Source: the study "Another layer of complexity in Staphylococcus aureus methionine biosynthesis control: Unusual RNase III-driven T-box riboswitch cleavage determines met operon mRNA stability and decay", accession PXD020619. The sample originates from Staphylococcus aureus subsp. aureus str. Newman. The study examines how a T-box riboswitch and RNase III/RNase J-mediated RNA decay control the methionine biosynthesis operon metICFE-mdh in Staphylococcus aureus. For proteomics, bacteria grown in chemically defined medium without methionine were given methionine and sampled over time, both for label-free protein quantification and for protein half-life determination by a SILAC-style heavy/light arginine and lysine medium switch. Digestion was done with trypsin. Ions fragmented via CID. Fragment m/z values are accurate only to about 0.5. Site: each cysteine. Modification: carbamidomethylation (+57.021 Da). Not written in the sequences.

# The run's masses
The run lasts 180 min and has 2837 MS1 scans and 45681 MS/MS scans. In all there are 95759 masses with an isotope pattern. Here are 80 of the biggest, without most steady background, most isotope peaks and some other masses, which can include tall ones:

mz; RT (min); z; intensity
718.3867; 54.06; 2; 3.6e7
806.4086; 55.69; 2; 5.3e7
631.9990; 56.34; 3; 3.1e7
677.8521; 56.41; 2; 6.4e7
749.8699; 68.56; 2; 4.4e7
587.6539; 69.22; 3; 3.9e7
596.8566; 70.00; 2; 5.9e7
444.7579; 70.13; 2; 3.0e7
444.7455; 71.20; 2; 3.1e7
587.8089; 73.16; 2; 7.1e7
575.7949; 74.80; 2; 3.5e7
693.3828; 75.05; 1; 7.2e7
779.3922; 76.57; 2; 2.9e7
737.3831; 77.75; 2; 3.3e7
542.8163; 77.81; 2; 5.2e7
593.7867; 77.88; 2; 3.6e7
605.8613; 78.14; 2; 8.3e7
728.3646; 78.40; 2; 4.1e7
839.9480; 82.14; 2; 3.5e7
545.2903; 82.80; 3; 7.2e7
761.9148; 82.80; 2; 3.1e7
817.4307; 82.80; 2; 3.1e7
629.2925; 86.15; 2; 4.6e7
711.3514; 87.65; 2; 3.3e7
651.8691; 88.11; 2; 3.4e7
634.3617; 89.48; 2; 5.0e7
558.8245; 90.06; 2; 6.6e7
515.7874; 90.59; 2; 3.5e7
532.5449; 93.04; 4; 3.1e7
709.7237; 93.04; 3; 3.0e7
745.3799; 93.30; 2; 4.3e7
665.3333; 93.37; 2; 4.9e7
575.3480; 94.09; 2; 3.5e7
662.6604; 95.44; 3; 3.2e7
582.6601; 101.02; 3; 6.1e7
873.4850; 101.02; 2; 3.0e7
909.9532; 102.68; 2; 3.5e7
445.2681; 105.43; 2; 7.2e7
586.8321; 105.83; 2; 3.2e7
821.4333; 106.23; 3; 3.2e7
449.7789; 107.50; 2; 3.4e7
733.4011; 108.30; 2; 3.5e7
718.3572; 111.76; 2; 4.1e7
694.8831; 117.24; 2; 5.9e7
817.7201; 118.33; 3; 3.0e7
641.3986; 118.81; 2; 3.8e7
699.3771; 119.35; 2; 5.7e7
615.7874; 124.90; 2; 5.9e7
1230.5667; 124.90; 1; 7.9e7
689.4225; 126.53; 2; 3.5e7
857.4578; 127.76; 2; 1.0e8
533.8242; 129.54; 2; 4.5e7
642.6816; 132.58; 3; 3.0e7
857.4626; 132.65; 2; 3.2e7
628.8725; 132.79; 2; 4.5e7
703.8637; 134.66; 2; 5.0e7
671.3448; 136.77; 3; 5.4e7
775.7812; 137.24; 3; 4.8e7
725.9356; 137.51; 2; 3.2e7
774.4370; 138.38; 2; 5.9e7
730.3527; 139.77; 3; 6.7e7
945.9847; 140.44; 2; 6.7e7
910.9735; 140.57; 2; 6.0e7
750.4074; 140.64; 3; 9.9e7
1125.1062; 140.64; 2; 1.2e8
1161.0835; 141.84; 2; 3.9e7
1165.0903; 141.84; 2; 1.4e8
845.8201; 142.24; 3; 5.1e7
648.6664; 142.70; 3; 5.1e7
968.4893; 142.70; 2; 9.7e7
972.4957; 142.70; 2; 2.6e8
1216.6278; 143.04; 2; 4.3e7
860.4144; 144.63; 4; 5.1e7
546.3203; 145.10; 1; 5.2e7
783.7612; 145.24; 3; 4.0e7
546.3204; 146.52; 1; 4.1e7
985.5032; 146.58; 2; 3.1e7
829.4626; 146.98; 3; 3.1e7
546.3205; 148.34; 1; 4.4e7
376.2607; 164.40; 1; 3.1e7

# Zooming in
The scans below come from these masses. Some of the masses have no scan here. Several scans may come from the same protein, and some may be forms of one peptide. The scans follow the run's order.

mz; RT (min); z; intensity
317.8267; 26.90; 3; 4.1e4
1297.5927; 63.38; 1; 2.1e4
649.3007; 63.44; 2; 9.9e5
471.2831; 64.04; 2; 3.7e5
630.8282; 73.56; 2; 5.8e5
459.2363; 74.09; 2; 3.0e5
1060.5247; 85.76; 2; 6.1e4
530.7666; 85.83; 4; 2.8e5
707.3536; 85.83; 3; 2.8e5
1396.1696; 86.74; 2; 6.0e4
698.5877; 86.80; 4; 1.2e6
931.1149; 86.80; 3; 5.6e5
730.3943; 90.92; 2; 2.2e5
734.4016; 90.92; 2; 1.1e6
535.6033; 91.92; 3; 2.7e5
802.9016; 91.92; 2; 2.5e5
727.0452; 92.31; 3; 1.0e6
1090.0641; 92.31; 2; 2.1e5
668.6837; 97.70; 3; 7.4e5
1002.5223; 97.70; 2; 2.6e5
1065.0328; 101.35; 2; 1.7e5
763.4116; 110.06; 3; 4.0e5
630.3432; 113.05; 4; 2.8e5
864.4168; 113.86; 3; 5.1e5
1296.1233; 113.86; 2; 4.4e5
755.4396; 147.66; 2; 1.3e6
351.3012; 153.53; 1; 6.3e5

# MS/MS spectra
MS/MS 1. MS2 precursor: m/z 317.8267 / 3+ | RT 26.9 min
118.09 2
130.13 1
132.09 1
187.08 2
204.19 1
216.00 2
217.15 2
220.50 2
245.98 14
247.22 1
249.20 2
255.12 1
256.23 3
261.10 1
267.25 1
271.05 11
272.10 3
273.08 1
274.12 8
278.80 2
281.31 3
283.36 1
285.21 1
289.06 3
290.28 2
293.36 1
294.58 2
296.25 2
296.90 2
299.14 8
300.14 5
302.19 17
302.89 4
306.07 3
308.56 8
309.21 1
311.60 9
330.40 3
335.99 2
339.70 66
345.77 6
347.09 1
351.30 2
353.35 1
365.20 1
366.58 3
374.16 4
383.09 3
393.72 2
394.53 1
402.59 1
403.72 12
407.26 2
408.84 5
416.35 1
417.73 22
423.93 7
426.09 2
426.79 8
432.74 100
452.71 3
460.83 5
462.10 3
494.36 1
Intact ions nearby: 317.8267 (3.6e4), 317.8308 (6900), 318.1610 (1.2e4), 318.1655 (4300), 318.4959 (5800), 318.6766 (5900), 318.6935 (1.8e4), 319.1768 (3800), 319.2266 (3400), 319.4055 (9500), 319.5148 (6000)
Peaks accounted for: [(245.98, "a2"), (274.12, "b2"), (339.70, "y5²⁺"), (383.09, "y3"), (417.73, "b6²⁺"), (432.74, "y6²⁺")]
Assignment: SWR(+10)EQHV
Confidence: 99%
Also possible: none found
From: Phosphoribosylformylglycinamidine synthase subunit PurQ (purQ, P65904)

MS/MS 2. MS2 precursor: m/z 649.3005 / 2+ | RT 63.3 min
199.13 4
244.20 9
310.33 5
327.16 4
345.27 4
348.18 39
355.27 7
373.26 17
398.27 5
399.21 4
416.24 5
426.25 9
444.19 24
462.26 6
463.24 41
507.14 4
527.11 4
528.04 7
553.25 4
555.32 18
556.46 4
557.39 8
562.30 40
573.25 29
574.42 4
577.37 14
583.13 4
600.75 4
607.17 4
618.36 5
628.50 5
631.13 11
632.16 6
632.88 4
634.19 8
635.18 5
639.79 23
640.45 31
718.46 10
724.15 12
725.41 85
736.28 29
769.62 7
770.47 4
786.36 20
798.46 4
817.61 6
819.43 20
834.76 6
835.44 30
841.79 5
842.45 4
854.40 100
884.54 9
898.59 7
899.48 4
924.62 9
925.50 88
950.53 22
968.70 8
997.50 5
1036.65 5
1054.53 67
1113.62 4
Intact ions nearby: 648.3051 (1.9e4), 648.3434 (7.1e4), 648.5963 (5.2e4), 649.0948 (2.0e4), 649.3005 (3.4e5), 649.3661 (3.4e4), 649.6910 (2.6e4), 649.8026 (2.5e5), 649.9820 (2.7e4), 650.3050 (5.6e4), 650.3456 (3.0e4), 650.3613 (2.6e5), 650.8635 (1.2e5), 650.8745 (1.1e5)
Peaks accounted for: [(244.20, "b3"), (345.27, "a4"), (348.18, "y2"), (355.27, "b4-H2O"), (373.26, "b4"), (416.24, "a5"), (426.25, "b5-H2O"), (444.19, "b5"), (463.24, "y3"), (555.32, "b6-H2O"), (556.46, "b6-H2O 13C"), (562.30, "y4"), (573.25, "b6"), (574.42, "b6 13C"), (577.37, "y9²⁺"), (640.45, "precursor-H2O²⁺"), (718.46, "b7-H2O"), (725.41, "y5"), (736.28, "b7"), (835.44, "b8"), (854.40, "y6"), (925.50, "y7"), (950.53, "b9"), (1054.53, "y8"), (1113.62, "b10")]
Assignment: SGVEAEYVDYR(+10)
Confidence: 99%
Also possible: none found
From: Phosphoribosylformylglycinamidine synthase subunit PurQ (purQ, P65904)

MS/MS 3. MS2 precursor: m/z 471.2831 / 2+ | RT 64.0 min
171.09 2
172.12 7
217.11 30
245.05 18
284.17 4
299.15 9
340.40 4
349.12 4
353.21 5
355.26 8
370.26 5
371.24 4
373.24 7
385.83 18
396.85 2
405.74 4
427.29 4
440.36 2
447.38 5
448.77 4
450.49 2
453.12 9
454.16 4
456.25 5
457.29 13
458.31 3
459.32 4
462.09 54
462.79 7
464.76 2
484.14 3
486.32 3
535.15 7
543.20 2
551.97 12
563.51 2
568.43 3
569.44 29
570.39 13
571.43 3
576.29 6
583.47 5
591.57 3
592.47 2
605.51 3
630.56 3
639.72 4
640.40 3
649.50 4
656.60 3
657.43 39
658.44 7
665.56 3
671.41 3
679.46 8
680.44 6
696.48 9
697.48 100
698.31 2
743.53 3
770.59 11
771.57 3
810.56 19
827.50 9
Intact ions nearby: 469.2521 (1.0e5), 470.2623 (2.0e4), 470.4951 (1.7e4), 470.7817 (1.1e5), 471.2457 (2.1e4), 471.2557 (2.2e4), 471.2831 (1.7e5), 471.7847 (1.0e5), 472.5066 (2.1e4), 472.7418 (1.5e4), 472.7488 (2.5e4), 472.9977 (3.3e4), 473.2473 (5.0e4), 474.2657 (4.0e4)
Peaks accounted for: [(217.11, "a2"), (245.05, "b2"), (355.26, "y3 or b3-H2O"), (373.24, "b3"), (456.25, "b4-H2O"), (457.29, "b4-NH3"), (458.31, "b4-NH3 13C"), (462.09, "precursor-H2O²⁺"), (569.44, "y5"), (570.39, "y5 13C"), (657.43, "b6-NH3"), (658.44, "b6-NH3 13C"), (679.46, "y6-H2O"), (697.48, "y6"), (698.31, "y6 13C"), (810.56, "y7")]
Assignment: MLQTLSIK(+8)
Confidence: 95%
Also possible: none found
From: DNA repair protein RecN (recN, A0A0H3KCW4)

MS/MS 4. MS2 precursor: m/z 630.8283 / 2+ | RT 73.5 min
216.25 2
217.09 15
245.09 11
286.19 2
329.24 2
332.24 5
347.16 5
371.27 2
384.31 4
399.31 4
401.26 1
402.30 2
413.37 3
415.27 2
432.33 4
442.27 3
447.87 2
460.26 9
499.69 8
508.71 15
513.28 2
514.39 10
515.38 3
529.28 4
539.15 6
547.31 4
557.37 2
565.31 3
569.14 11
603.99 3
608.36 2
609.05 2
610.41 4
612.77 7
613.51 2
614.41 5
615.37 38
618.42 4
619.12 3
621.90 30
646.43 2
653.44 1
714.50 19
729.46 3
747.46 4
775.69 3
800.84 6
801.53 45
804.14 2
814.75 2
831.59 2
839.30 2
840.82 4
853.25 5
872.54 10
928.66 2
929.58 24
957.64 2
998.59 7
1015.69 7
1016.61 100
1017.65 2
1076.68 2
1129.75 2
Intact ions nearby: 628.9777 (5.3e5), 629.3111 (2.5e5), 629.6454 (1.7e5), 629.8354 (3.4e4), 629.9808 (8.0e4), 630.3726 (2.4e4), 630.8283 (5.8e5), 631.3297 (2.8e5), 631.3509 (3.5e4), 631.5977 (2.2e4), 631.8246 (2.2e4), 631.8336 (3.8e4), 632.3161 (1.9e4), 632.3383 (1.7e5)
Peaks accounted for: [(217.09, "a2"), (245.09, "b2"), (286.19, "y2"), (332.24, "b3"), (371.27, "b4-H2O"), (399.31, "y3"), (432.33, "a5"), (442.27, "b5-H2O"), (460.26, "b5"), (508.71, "y10²⁺"), (514.39, "y4"), (515.38, "y4 13C"), (529.28, "b6-H2O"), (547.31, "b6"), (615.37, "y5"), (618.42, "a7"), (621.90, "precursor-H2O²⁺"), (646.43, "b7"), (714.50, "y6"), (729.46, "b8-H2O"), (747.46, "b8"), (801.53, "y7"), (872.54, "y8"), (929.58, "y9"), (998.59, "y10-H2O"), (1016.61, "y10"), (1017.65, "y10 13C"), (1076.68, "b11"), (1129.75, "y11")]
Assignment: MISGASVTDLTR(+10)
Confidence: 99%
Also possible: none found
From: DNA repair protein RecN (recN, A0A0H3KCW4)

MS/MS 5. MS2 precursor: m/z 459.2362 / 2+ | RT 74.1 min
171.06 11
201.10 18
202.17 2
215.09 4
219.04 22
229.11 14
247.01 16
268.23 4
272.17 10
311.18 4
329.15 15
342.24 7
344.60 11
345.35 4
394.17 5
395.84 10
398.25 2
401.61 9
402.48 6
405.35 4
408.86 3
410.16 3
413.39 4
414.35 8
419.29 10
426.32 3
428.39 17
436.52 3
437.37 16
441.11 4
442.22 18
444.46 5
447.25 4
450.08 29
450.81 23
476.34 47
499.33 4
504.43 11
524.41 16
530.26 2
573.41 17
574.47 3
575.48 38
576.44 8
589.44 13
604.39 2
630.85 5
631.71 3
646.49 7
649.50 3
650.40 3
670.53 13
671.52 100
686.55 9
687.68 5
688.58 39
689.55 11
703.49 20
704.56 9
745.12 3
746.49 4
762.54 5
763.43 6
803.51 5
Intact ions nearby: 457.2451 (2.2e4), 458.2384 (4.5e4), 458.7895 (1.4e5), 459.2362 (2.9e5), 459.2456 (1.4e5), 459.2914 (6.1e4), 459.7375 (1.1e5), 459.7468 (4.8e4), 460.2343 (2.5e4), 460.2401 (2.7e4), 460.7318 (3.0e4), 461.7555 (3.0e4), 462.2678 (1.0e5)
Peaks accounted for: [(219.04, "a2"), (229.11, "b2-H2O"), (247.01, "b2"), (268.23, "y2"), (394.17, "b3"), (524.41, "y5"), (650.40, "b6"), (671.52, "y6"), (746.49, "b7-NH3"), (763.43, "b7")]
Assignment: DMFNAAIK(+8)
Confidence: 99%
Also possible: none found
From: Phosphoribosylformylglycinamidine synthase subunit PurQ (purQ, P65904)

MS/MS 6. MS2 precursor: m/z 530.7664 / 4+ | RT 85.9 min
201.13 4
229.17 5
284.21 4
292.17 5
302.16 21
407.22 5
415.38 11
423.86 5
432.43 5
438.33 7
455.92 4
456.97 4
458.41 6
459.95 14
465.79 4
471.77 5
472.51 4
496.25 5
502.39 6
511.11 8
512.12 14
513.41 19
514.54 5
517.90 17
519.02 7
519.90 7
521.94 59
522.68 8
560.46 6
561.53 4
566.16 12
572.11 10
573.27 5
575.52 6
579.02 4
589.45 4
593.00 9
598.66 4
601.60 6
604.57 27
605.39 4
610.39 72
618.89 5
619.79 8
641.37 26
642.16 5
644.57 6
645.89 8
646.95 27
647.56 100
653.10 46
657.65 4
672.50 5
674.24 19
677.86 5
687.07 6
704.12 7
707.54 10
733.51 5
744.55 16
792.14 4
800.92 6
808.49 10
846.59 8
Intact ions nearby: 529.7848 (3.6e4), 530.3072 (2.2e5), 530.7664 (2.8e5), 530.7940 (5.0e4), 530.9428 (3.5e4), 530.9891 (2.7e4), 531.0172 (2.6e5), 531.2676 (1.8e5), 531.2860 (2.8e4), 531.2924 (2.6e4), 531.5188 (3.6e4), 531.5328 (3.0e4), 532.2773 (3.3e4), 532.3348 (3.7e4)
Peaks accounted for: [(292.17, "b2"), (407.22, "b3"), (572.11, "y13³⁺"), (593.00, "b9²⁺"), (618.89, "y9²⁺"), (653.10, "y15³⁺"), (707.54, "b11²⁺ or y5"), (744.55, "y11²⁺"), (800.92, "y12²⁺"), (808.49, "y6")]
Assignment: YQDLLDK(+8)YHQTFQNYK(+8)
Confidence: 99%
Also possible: none found
From: DNA repair protein RecN (recN, A0A0H3KCW4)

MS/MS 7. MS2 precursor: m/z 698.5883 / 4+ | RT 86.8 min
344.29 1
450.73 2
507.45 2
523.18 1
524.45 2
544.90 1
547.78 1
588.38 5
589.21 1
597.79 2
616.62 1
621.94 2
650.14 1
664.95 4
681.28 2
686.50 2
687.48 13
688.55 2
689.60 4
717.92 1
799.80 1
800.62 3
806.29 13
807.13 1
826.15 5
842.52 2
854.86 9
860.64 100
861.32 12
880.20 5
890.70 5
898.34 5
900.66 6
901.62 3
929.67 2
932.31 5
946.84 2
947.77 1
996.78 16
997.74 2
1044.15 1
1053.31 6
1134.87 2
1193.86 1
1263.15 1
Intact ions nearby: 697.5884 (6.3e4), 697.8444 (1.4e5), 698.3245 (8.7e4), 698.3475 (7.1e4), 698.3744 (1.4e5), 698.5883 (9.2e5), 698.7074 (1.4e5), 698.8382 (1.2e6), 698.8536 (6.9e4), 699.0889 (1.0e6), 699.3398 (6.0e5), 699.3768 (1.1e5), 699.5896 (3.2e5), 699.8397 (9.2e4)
Peaks accounted for: [(664.95, "b17³⁺"), (687.48, "y5"), (688.55, "y5 13C"), (800.62, "y6"), (806.29, "y20³⁺"), (854.86, "y21-H2O³⁺ or y21-NH3³⁺"), (860.64, "y21³⁺"), (898.34, "y22³⁺"), (932.31, "b16²⁺"), (996.78, "b17²⁺"), (1053.31, "b18²⁺")]
Assignment: VIYPVAHGEGHYYCTDEIYQQLK(+8)
Confidence: 99%
Also possible: none found
From: Phosphoribosylformylglycinamidine synthase subunit PurQ (purQ, P65904)

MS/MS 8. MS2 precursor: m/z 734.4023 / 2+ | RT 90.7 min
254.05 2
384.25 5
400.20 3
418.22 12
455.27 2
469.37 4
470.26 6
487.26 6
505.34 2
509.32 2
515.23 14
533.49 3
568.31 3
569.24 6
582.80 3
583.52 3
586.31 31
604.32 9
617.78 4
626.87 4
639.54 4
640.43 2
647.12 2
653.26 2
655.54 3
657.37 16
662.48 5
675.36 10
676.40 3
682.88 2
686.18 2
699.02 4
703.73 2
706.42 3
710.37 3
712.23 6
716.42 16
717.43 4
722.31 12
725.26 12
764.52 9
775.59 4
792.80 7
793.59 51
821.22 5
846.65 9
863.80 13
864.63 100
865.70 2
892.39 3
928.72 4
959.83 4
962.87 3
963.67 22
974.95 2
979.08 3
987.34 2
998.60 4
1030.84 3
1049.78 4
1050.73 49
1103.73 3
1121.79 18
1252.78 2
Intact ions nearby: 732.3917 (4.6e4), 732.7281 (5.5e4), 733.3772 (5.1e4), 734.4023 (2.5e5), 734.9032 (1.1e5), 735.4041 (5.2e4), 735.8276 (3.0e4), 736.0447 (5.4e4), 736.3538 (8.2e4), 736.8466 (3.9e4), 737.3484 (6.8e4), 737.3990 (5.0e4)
Peaks accounted for: [(400.20, "b5-H2O"), (418.22, "b5"), (470.26, "y4"), (487.26, "b6-H2O"), (505.34, "b6"), (583.52, "y5"), (586.31, "b7-H2O"), (604.32, "b7"), (626.87, "y12²⁺"), (657.37, "b8-H2O"), (662.48, "y13²⁺"), (675.36, "b8"), (676.40, "b8 13C"), (725.26, "precursor-H2O²⁺"), (775.59, "y7-H2O"), (793.59, "y7"), (846.65, "y8-H2O"), (864.63, "y8"), (865.70, "y8 13C"), (963.67, "y9"), (998.60, "b11"), (1050.73, "y10"), (1103.73, "y11-H2O"), (1121.79, "y11"), (1252.78, "y12")]
Assignment: SGAMASVAPIISEVK(+8)
Confidence: 99%
Also possible: none found
From: Phosphoribosylformylglycinamidine synthase subunit PurQ (purQ, P65904)

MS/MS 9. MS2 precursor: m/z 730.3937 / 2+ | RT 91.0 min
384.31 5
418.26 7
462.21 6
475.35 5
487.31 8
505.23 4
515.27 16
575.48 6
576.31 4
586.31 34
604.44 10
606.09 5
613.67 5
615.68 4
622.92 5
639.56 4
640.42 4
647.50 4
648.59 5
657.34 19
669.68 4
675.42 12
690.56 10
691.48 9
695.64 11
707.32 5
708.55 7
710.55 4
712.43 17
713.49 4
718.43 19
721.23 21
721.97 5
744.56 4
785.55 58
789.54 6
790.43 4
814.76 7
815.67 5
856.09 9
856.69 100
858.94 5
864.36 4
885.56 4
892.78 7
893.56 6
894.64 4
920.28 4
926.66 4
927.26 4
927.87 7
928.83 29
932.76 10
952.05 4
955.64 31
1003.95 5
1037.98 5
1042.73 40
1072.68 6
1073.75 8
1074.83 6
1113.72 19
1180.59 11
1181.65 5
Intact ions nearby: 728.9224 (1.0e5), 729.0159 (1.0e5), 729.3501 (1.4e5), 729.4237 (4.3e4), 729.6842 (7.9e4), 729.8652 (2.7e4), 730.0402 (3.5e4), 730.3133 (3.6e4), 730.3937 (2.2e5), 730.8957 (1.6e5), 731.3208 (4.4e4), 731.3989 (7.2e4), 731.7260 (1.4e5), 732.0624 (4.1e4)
Compared with scan 8, this peptide measures about 8.02 Da lighter. Shared peaks include that scan's b5, b6, b7 and b8. Shifted by that mass: that scan's y4 to 462.21, y5 to 575.48, y7 to 785.55, y8 to 856.69, y9 to 955.64.
Peaks accounted for: [(418.26, "b5"), (462.21, "y4"), (487.31, "b6-H2O"), (505.23, "b6"), (575.48, "y5"), (586.31, "b7-H2O"), (604.44, "b7"), (622.92, "y12²⁺"), (657.34, "b8-H2O"), (675.42, "b8"), (721.23, "precursor-H2O²⁺"), (785.55, "y7"), (856.69, "y8"), (885.56, "b10"), (955.64, "y9"), (1042.73, "y10"), (1113.72, "y11")]
Assignment: SGAMASVAPIISEVK
Confidence: 99%
Also possible: none found
From: Phosphoribosylformylglycinamidine synthase subunit PurQ (purQ, P65904)

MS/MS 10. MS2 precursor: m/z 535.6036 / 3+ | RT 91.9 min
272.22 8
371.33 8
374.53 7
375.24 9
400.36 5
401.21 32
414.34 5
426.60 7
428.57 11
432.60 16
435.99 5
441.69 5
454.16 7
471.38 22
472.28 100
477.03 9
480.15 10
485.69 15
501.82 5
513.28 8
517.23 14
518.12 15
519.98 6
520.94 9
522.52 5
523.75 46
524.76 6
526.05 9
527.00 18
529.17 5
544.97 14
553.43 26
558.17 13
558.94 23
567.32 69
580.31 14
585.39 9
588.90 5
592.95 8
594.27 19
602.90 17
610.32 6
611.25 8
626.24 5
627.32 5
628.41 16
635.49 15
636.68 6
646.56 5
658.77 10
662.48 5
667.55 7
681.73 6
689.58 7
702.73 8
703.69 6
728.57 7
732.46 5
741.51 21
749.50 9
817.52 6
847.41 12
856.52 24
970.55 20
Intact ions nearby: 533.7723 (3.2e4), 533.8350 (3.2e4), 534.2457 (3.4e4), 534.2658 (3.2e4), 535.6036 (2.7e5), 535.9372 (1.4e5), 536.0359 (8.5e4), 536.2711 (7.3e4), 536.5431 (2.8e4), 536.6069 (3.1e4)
Peaks accounted for: [(272.22, "y2"), (371.33, "b6²⁺"), (375.24, "y6²⁺"), (401.21, "y3"), (414.34, "b3"), (432.60, "y7²⁺"), (472.28, "y4"), (477.03, "b8-H2O²⁺"), (485.69, "b8²⁺"), (567.32, "b9²⁺"), (602.90, "b10²⁺"), (610.32, "b5-H2O"), (628.41, "b5"), (635.49, "y5"), (636.68, "y5 13C"), (667.55, "b11²⁺"), (741.51, "b6"), (749.50, "y6"), (847.41, "y7-NH3"), (856.52, "b7"), (970.55, "b8")]
Assignment: YHLTLLDNYAESR(+10)
Confidence: 99%
Also possible: none found
From: DNA repair protein RecN (recN, A0A0H3KCW4)

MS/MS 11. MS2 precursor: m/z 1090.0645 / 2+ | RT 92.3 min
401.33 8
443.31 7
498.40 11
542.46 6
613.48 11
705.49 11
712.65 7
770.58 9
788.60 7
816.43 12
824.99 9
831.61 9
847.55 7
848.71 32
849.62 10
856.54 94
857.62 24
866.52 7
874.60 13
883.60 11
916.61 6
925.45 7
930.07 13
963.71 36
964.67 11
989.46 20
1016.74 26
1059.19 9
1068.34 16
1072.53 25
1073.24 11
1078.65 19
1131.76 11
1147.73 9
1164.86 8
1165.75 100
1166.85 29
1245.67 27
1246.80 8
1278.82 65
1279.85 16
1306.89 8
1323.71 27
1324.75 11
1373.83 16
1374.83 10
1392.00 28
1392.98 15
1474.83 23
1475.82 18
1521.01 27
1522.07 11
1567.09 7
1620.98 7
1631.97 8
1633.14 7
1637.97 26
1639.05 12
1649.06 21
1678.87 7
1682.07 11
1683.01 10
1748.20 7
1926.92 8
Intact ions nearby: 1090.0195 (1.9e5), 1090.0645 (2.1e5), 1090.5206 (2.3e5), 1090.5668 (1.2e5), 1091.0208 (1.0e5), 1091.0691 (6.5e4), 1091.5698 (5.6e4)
Peaks accounted for: [(498.40, "y4"), (613.48, "y5"), (712.65, "y6"), (770.58, "b7-H2O"), (788.60, "b7"), (831.61, "y7-NH3"), (848.71, "y7"), (849.62, "y7 13C"), (874.60, "y15²⁺"), (883.60, "b8-H2O"), (963.71, "y8"), (964.67, "y8 13C"), (989.46, "y17²⁺ or b18-H2O²⁺"), (1078.65, "y9"), (1147.73, "y10-H2O"), (1165.75, "y10"), (1166.85, "y10 13C"), (1278.82, "y11"), (1279.85, "y11 13C"), (1373.83, "y12-H2O"), (1374.83, "y12-H2O 13C"), (1392.00, "y12"), (1392.98, "y12 13C"), (1521.01, "y13"), (1522.07, "y13 13C"), (1567.09, "b14"), (1631.97, "y14-NH3"), (1633.14, "y14-NH3 13C"), (1649.06, "y14"), (1682.07, "b15"), (1683.01, "b15 13C"), (1748.20, "y15")]
Assignment: TTTQVQELISDDK(+8)VDEIAR(+10)
Confidence: 99%
Also possible: none found
From: DNA repair protein RecN (recN, A0A0H3KCW4)

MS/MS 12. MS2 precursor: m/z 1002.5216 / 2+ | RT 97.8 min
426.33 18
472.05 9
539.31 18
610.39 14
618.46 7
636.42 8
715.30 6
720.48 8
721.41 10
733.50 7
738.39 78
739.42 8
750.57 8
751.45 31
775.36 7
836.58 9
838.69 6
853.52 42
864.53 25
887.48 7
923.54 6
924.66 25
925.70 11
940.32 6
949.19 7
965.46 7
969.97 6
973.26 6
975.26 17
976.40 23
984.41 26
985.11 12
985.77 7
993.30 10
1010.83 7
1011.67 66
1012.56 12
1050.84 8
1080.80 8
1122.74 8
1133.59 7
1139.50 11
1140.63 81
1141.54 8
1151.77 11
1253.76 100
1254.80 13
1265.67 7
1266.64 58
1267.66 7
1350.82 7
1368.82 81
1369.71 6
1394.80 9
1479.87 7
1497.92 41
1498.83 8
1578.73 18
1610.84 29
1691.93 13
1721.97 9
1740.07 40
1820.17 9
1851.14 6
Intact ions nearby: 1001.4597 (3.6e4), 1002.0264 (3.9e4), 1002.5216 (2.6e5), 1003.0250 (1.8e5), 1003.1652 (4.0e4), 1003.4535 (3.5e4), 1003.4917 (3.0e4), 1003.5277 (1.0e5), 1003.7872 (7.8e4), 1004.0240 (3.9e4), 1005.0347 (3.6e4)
Peaks accounted for: [(426.33, "y3"), (539.31, "y4"), (610.39, "y5"), (618.46, "b5-H2O"), (636.42, "b5"), (720.48, "y6-H2O"), (721.41, "y6-NH3"), (733.50, "b6-H2O"), (738.39, "y6"), (739.42, "y6 13C"), (751.45, "b6"), (836.58, "a7 or y7-NH3"), (853.52, "y7"), (864.53, "b7"), (924.66, "y8"), (925.70, "y8 13C"), (965.46, "a8"), (976.40, "b8-NH3"), (1011.67, "y9"), (1012.56, "y9 13C"), (1080.80, "b9"), (1122.74, "y10-H2O"), (1133.59, "b10-H2O"), (1140.63, "y10"), (1141.54, "y10 13C"), (1151.77, "b10"), (1253.76, "y11"), (1254.80, "y11 13C"), (1266.64, "b11"), (1267.66, "b11 13C"), (1350.82, "y12-H2O"), (1368.82, "y12"), (1369.71, "y12 13C"), (1394.80, "b12"), (1479.87, "y13-H2O"), (1497.92, "y13"), (1498.83, "y13 13C"), (1578.73, "b14"), (1610.84, "y14"), (1691.93, "b15"), (1721.97, "y15-H2O"), (1740.07, "y15"), (1820.17, "b16"), (1851.14, "y16-NH3")]
Assignment: K(+8)QELEDLESADQALLQR(+10)
Confidence: 99%
Also possible: none found
From: DNA repair protein RecN (recN, A0A0H3KCW4)

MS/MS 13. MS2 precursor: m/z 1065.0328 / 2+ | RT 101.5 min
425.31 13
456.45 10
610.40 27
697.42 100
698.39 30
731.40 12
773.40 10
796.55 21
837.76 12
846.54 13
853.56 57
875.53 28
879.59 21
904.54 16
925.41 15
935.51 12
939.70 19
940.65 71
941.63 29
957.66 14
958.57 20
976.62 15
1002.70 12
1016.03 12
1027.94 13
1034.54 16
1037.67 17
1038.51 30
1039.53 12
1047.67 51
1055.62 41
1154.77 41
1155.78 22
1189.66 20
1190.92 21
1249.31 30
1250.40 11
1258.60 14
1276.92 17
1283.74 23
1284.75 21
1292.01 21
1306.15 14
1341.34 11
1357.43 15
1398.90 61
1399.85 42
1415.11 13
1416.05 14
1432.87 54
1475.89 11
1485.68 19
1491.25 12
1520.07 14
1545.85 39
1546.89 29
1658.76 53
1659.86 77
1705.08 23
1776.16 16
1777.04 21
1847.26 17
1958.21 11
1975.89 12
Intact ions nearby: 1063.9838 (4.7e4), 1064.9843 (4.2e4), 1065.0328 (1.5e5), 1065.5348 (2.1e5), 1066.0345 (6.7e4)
Peaks accounted for: [(425.31, "y4"), (610.40, "y6"), (697.42, "y7"), (698.39, "y7 13C"), (731.40, "b7"), (773.40, "y15²⁺"), (796.55, "y8"), (846.54, "b8"), (853.56, "y9"), (940.65, "y10"), (941.63, "y10 13C"), (957.66, "b9-H2O"), (958.57, "b9-NH3"), (1037.67, "y11-H2O"), (1055.62, "y11"), (1154.77, "y12"), (1155.78, "y12 13C"), (1189.66, "b11"), (1258.60, "b12-H2O"), (1283.74, "y13"), (1284.75, "y13 13C"), (1398.90, "y14"), (1399.85, "y14 13C"), (1432.87, "b14"), (1545.85, "y15"), (1546.89, "y15 13C"), (1658.76, "y16")]
Assignment: GQTAILFDEVDSGVSGQAAQK(+8)
Confidence: 99%
Also possible: none found
From: DNA repair protein RecN (recN, A0A0H3KCW4)

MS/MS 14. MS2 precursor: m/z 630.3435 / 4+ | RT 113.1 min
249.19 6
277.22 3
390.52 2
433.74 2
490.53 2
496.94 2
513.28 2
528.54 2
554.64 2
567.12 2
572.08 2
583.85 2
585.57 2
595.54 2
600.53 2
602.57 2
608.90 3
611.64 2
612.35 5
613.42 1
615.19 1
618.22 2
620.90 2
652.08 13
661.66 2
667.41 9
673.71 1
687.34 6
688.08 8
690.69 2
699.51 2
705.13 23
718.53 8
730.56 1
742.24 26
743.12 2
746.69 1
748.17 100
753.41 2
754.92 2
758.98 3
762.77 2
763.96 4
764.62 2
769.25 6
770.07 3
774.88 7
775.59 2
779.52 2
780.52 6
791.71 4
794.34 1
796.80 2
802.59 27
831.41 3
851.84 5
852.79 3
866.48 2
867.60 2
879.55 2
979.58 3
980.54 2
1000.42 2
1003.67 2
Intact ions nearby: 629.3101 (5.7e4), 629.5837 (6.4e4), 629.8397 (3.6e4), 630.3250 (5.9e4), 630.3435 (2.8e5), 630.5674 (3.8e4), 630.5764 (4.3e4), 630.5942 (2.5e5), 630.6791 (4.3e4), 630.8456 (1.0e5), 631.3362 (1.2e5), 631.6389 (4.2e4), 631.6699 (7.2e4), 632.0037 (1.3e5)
Peaks accounted for: [(249.19, "a2"), (277.22, "b2"), (496.94, "y8²⁺"), (667.41, "y17³⁺"), (705.13, "y18³⁺"), (718.53, "y12²⁺"), (742.24, "y19-H2O³⁺"), (748.17, "y19³⁺"), (763.96, "b13²⁺"), (774.88, "y13²⁺"), (780.52, "y6"), (802.59, "y20³⁺"), (831.41, "y14²⁺")]
Assignment: LYELSNHLLTINDIVPNK(+8)YDK(+8)
Confidence: 99%
Also possible: none found
From: DNA repair protein RecN (recN, A0A0H3KCW4)

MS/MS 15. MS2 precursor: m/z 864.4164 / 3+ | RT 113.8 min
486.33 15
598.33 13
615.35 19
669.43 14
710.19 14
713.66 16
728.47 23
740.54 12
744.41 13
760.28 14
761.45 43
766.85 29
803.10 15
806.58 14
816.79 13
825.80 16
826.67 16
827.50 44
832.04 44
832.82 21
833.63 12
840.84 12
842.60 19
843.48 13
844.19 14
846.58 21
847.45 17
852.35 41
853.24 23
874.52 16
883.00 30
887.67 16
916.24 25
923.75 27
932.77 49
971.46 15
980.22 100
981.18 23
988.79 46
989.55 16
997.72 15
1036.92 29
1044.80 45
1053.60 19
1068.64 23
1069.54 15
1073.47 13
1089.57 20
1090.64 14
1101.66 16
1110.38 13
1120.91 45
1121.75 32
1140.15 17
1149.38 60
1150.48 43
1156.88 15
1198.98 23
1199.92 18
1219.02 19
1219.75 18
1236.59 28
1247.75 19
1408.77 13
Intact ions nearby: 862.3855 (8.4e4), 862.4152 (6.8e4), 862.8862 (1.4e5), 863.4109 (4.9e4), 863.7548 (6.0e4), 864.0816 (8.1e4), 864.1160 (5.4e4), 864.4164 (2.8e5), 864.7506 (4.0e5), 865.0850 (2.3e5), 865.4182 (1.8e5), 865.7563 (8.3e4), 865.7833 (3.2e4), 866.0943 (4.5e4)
Peaks accounted for: [(486.33, "b4"), (598.33, "y5"), (615.35, "b5"), (669.43, "b12-H2O²⁺"), (728.47, "b6"), (744.41, "y6-NH3"), (761.45, "y6"), (827.50, "b7"), (874.52, "y7"), (883.00, "y15²⁺"), (916.24, "b16²⁺"), (932.77, "y16²⁺"), (980.22, "y17-H2O²⁺"), (997.72, "b17²⁺"), (1089.57, "y9"), (1090.64, "y9 13C"), (1110.38, "y19²⁺"), (1236.59, "y10"), (1408.77, "y12")]
Assignment: NEELEIVNNQTAFTNLYEQGEK(+8)
Confidence: 99%
Also possible: none found
From: Phosphoribosylformylglycinamidine synthase subunit PurQ (purQ, P65904)

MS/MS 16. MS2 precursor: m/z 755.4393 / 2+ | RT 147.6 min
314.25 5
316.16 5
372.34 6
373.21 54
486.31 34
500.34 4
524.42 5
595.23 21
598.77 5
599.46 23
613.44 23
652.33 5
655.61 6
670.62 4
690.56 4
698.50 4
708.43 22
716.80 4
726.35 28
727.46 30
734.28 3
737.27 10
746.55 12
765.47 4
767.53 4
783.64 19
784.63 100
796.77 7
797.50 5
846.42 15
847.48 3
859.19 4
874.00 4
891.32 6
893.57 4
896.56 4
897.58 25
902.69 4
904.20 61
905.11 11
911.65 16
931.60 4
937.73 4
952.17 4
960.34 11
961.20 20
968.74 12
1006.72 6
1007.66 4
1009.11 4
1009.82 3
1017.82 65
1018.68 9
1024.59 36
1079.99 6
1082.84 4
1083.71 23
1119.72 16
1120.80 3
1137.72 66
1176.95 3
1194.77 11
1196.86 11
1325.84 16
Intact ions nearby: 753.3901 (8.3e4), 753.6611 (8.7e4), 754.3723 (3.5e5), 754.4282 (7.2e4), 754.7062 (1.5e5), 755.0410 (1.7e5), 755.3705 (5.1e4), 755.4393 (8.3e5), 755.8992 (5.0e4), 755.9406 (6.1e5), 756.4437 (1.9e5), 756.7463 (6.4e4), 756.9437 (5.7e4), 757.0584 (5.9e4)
Peaks accounted for: [(314.25, "b3"), (316.16, "y2"), (373.21, "y3"), (486.31, "y4"), (524.42, "b5-H2O"), (599.46, "y5"), (613.44, "b6"), (655.61, "y12²⁺"), (698.50, "a7"), (708.43, "b7-H2O"), (726.35, "b7"), (727.46, "y6"), (746.55, "precursor-H2O²⁺"), (765.47, "b8-H2O"), (767.53, "y7-NH3"), (783.64, "b8"), (784.63, "y7"), (893.57, "b9-H2O"), (897.58, "y8"), (911.65, "b9"), (968.74, "y9"), (1006.72, "b10-H2O"), (1024.59, "b10"), (1083.71, "y10"), (1119.72, "b11-H2O"), (1137.72, "b11"), (1176.95, "b12-H2O"), (1194.77, "b12"), (1196.86, "y11"), (1325.84, "b13")]
Assignment: SIIIDAIGQLIGMR(+10)
Confidence: 99%
Also possible: none found
From: DNA repair protein RecN (recN, A0A0H3KCW4)

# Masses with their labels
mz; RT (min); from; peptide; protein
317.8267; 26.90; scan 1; SWR(+10)EQHV; purQ
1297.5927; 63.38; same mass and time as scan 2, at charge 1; SGVEAEYVDYR(+10); purQ
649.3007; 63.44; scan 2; SGVEAEYVDYR(+10); purQ
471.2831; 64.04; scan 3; MLQTLSIK(+8); recN
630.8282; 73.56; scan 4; MISGASVTDLTR(+10); recN
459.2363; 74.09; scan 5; DMFNAAIK(+8); purQ
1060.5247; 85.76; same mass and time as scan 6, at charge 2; YQDLLDK(+8)YHQTFQNYK(+8); recN
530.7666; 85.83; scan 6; YQDLLDK(+8)YHQTFQNYK(+8); recN
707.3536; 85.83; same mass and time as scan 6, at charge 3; YQDLLDK(+8)YHQTFQNYK(+8); recN
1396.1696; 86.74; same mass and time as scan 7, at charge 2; VIYPVAHGEGHYYCTDEIYQQLK(+8); purQ
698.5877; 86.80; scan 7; VIYPVAHGEGHYYCTDEIYQQLK(+8); purQ
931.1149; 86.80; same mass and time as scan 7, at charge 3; VIYPVAHGEGHYYCTDEIYQQLK(+8); purQ
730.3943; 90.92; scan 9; SGAMASVAPIISEVK; purQ
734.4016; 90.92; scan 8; SGAMASVAPIISEVK(+8); purQ
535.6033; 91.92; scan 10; YHLTLLDNYAESR(+10); recN
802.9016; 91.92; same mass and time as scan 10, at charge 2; YHLTLLDNYAESR(+10); recN
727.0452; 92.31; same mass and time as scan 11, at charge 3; TTTQVQELISDDK(+8)VDEIAR(+10); recN
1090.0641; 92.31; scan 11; TTTQVQELISDDK(+8)VDEIAR(+10); recN
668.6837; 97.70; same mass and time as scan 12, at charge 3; K(+8)QELEDLESADQALLQR(+10); recN
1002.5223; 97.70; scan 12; K(+8)QELEDLESADQALLQR(+10); recN
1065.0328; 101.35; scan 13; GQTAILFDEVDSGVSGQAAQK(+8); recN
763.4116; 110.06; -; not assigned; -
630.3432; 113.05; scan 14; LYELSNHLLTINDIVPNK(+8)YDK(+8); recN
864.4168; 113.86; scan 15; NEELEIVNNQTAFTNLYEQGEK(+8); purQ
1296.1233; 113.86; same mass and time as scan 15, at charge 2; NEELEIVNNQTAFTNLYEQGEK(+8); purQ
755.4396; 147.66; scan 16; SIIIDAIGQLIGMR(+10); recN
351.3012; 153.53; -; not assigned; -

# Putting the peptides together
- Scans 1, 2, 5, 7, 8, 9 and 15: 6 peptides of Phosphoribosylformylglycinamidine synthase subunit PurQ (purQ, P65904). These scans cover residues 16-34, 58-72, 113-157 and 217-223 of its 223 residues.
- Scans 3, 4, 6, 10, 11, 12, 13, 14 and 16: 9 peptides of DNA repair protein RecN (recN, A0A0H3KCW4). These scans cover residues 1-8, 36-49, 142-170, 173-189, 247-267, 453-473 and 515-545 of its 559 residues.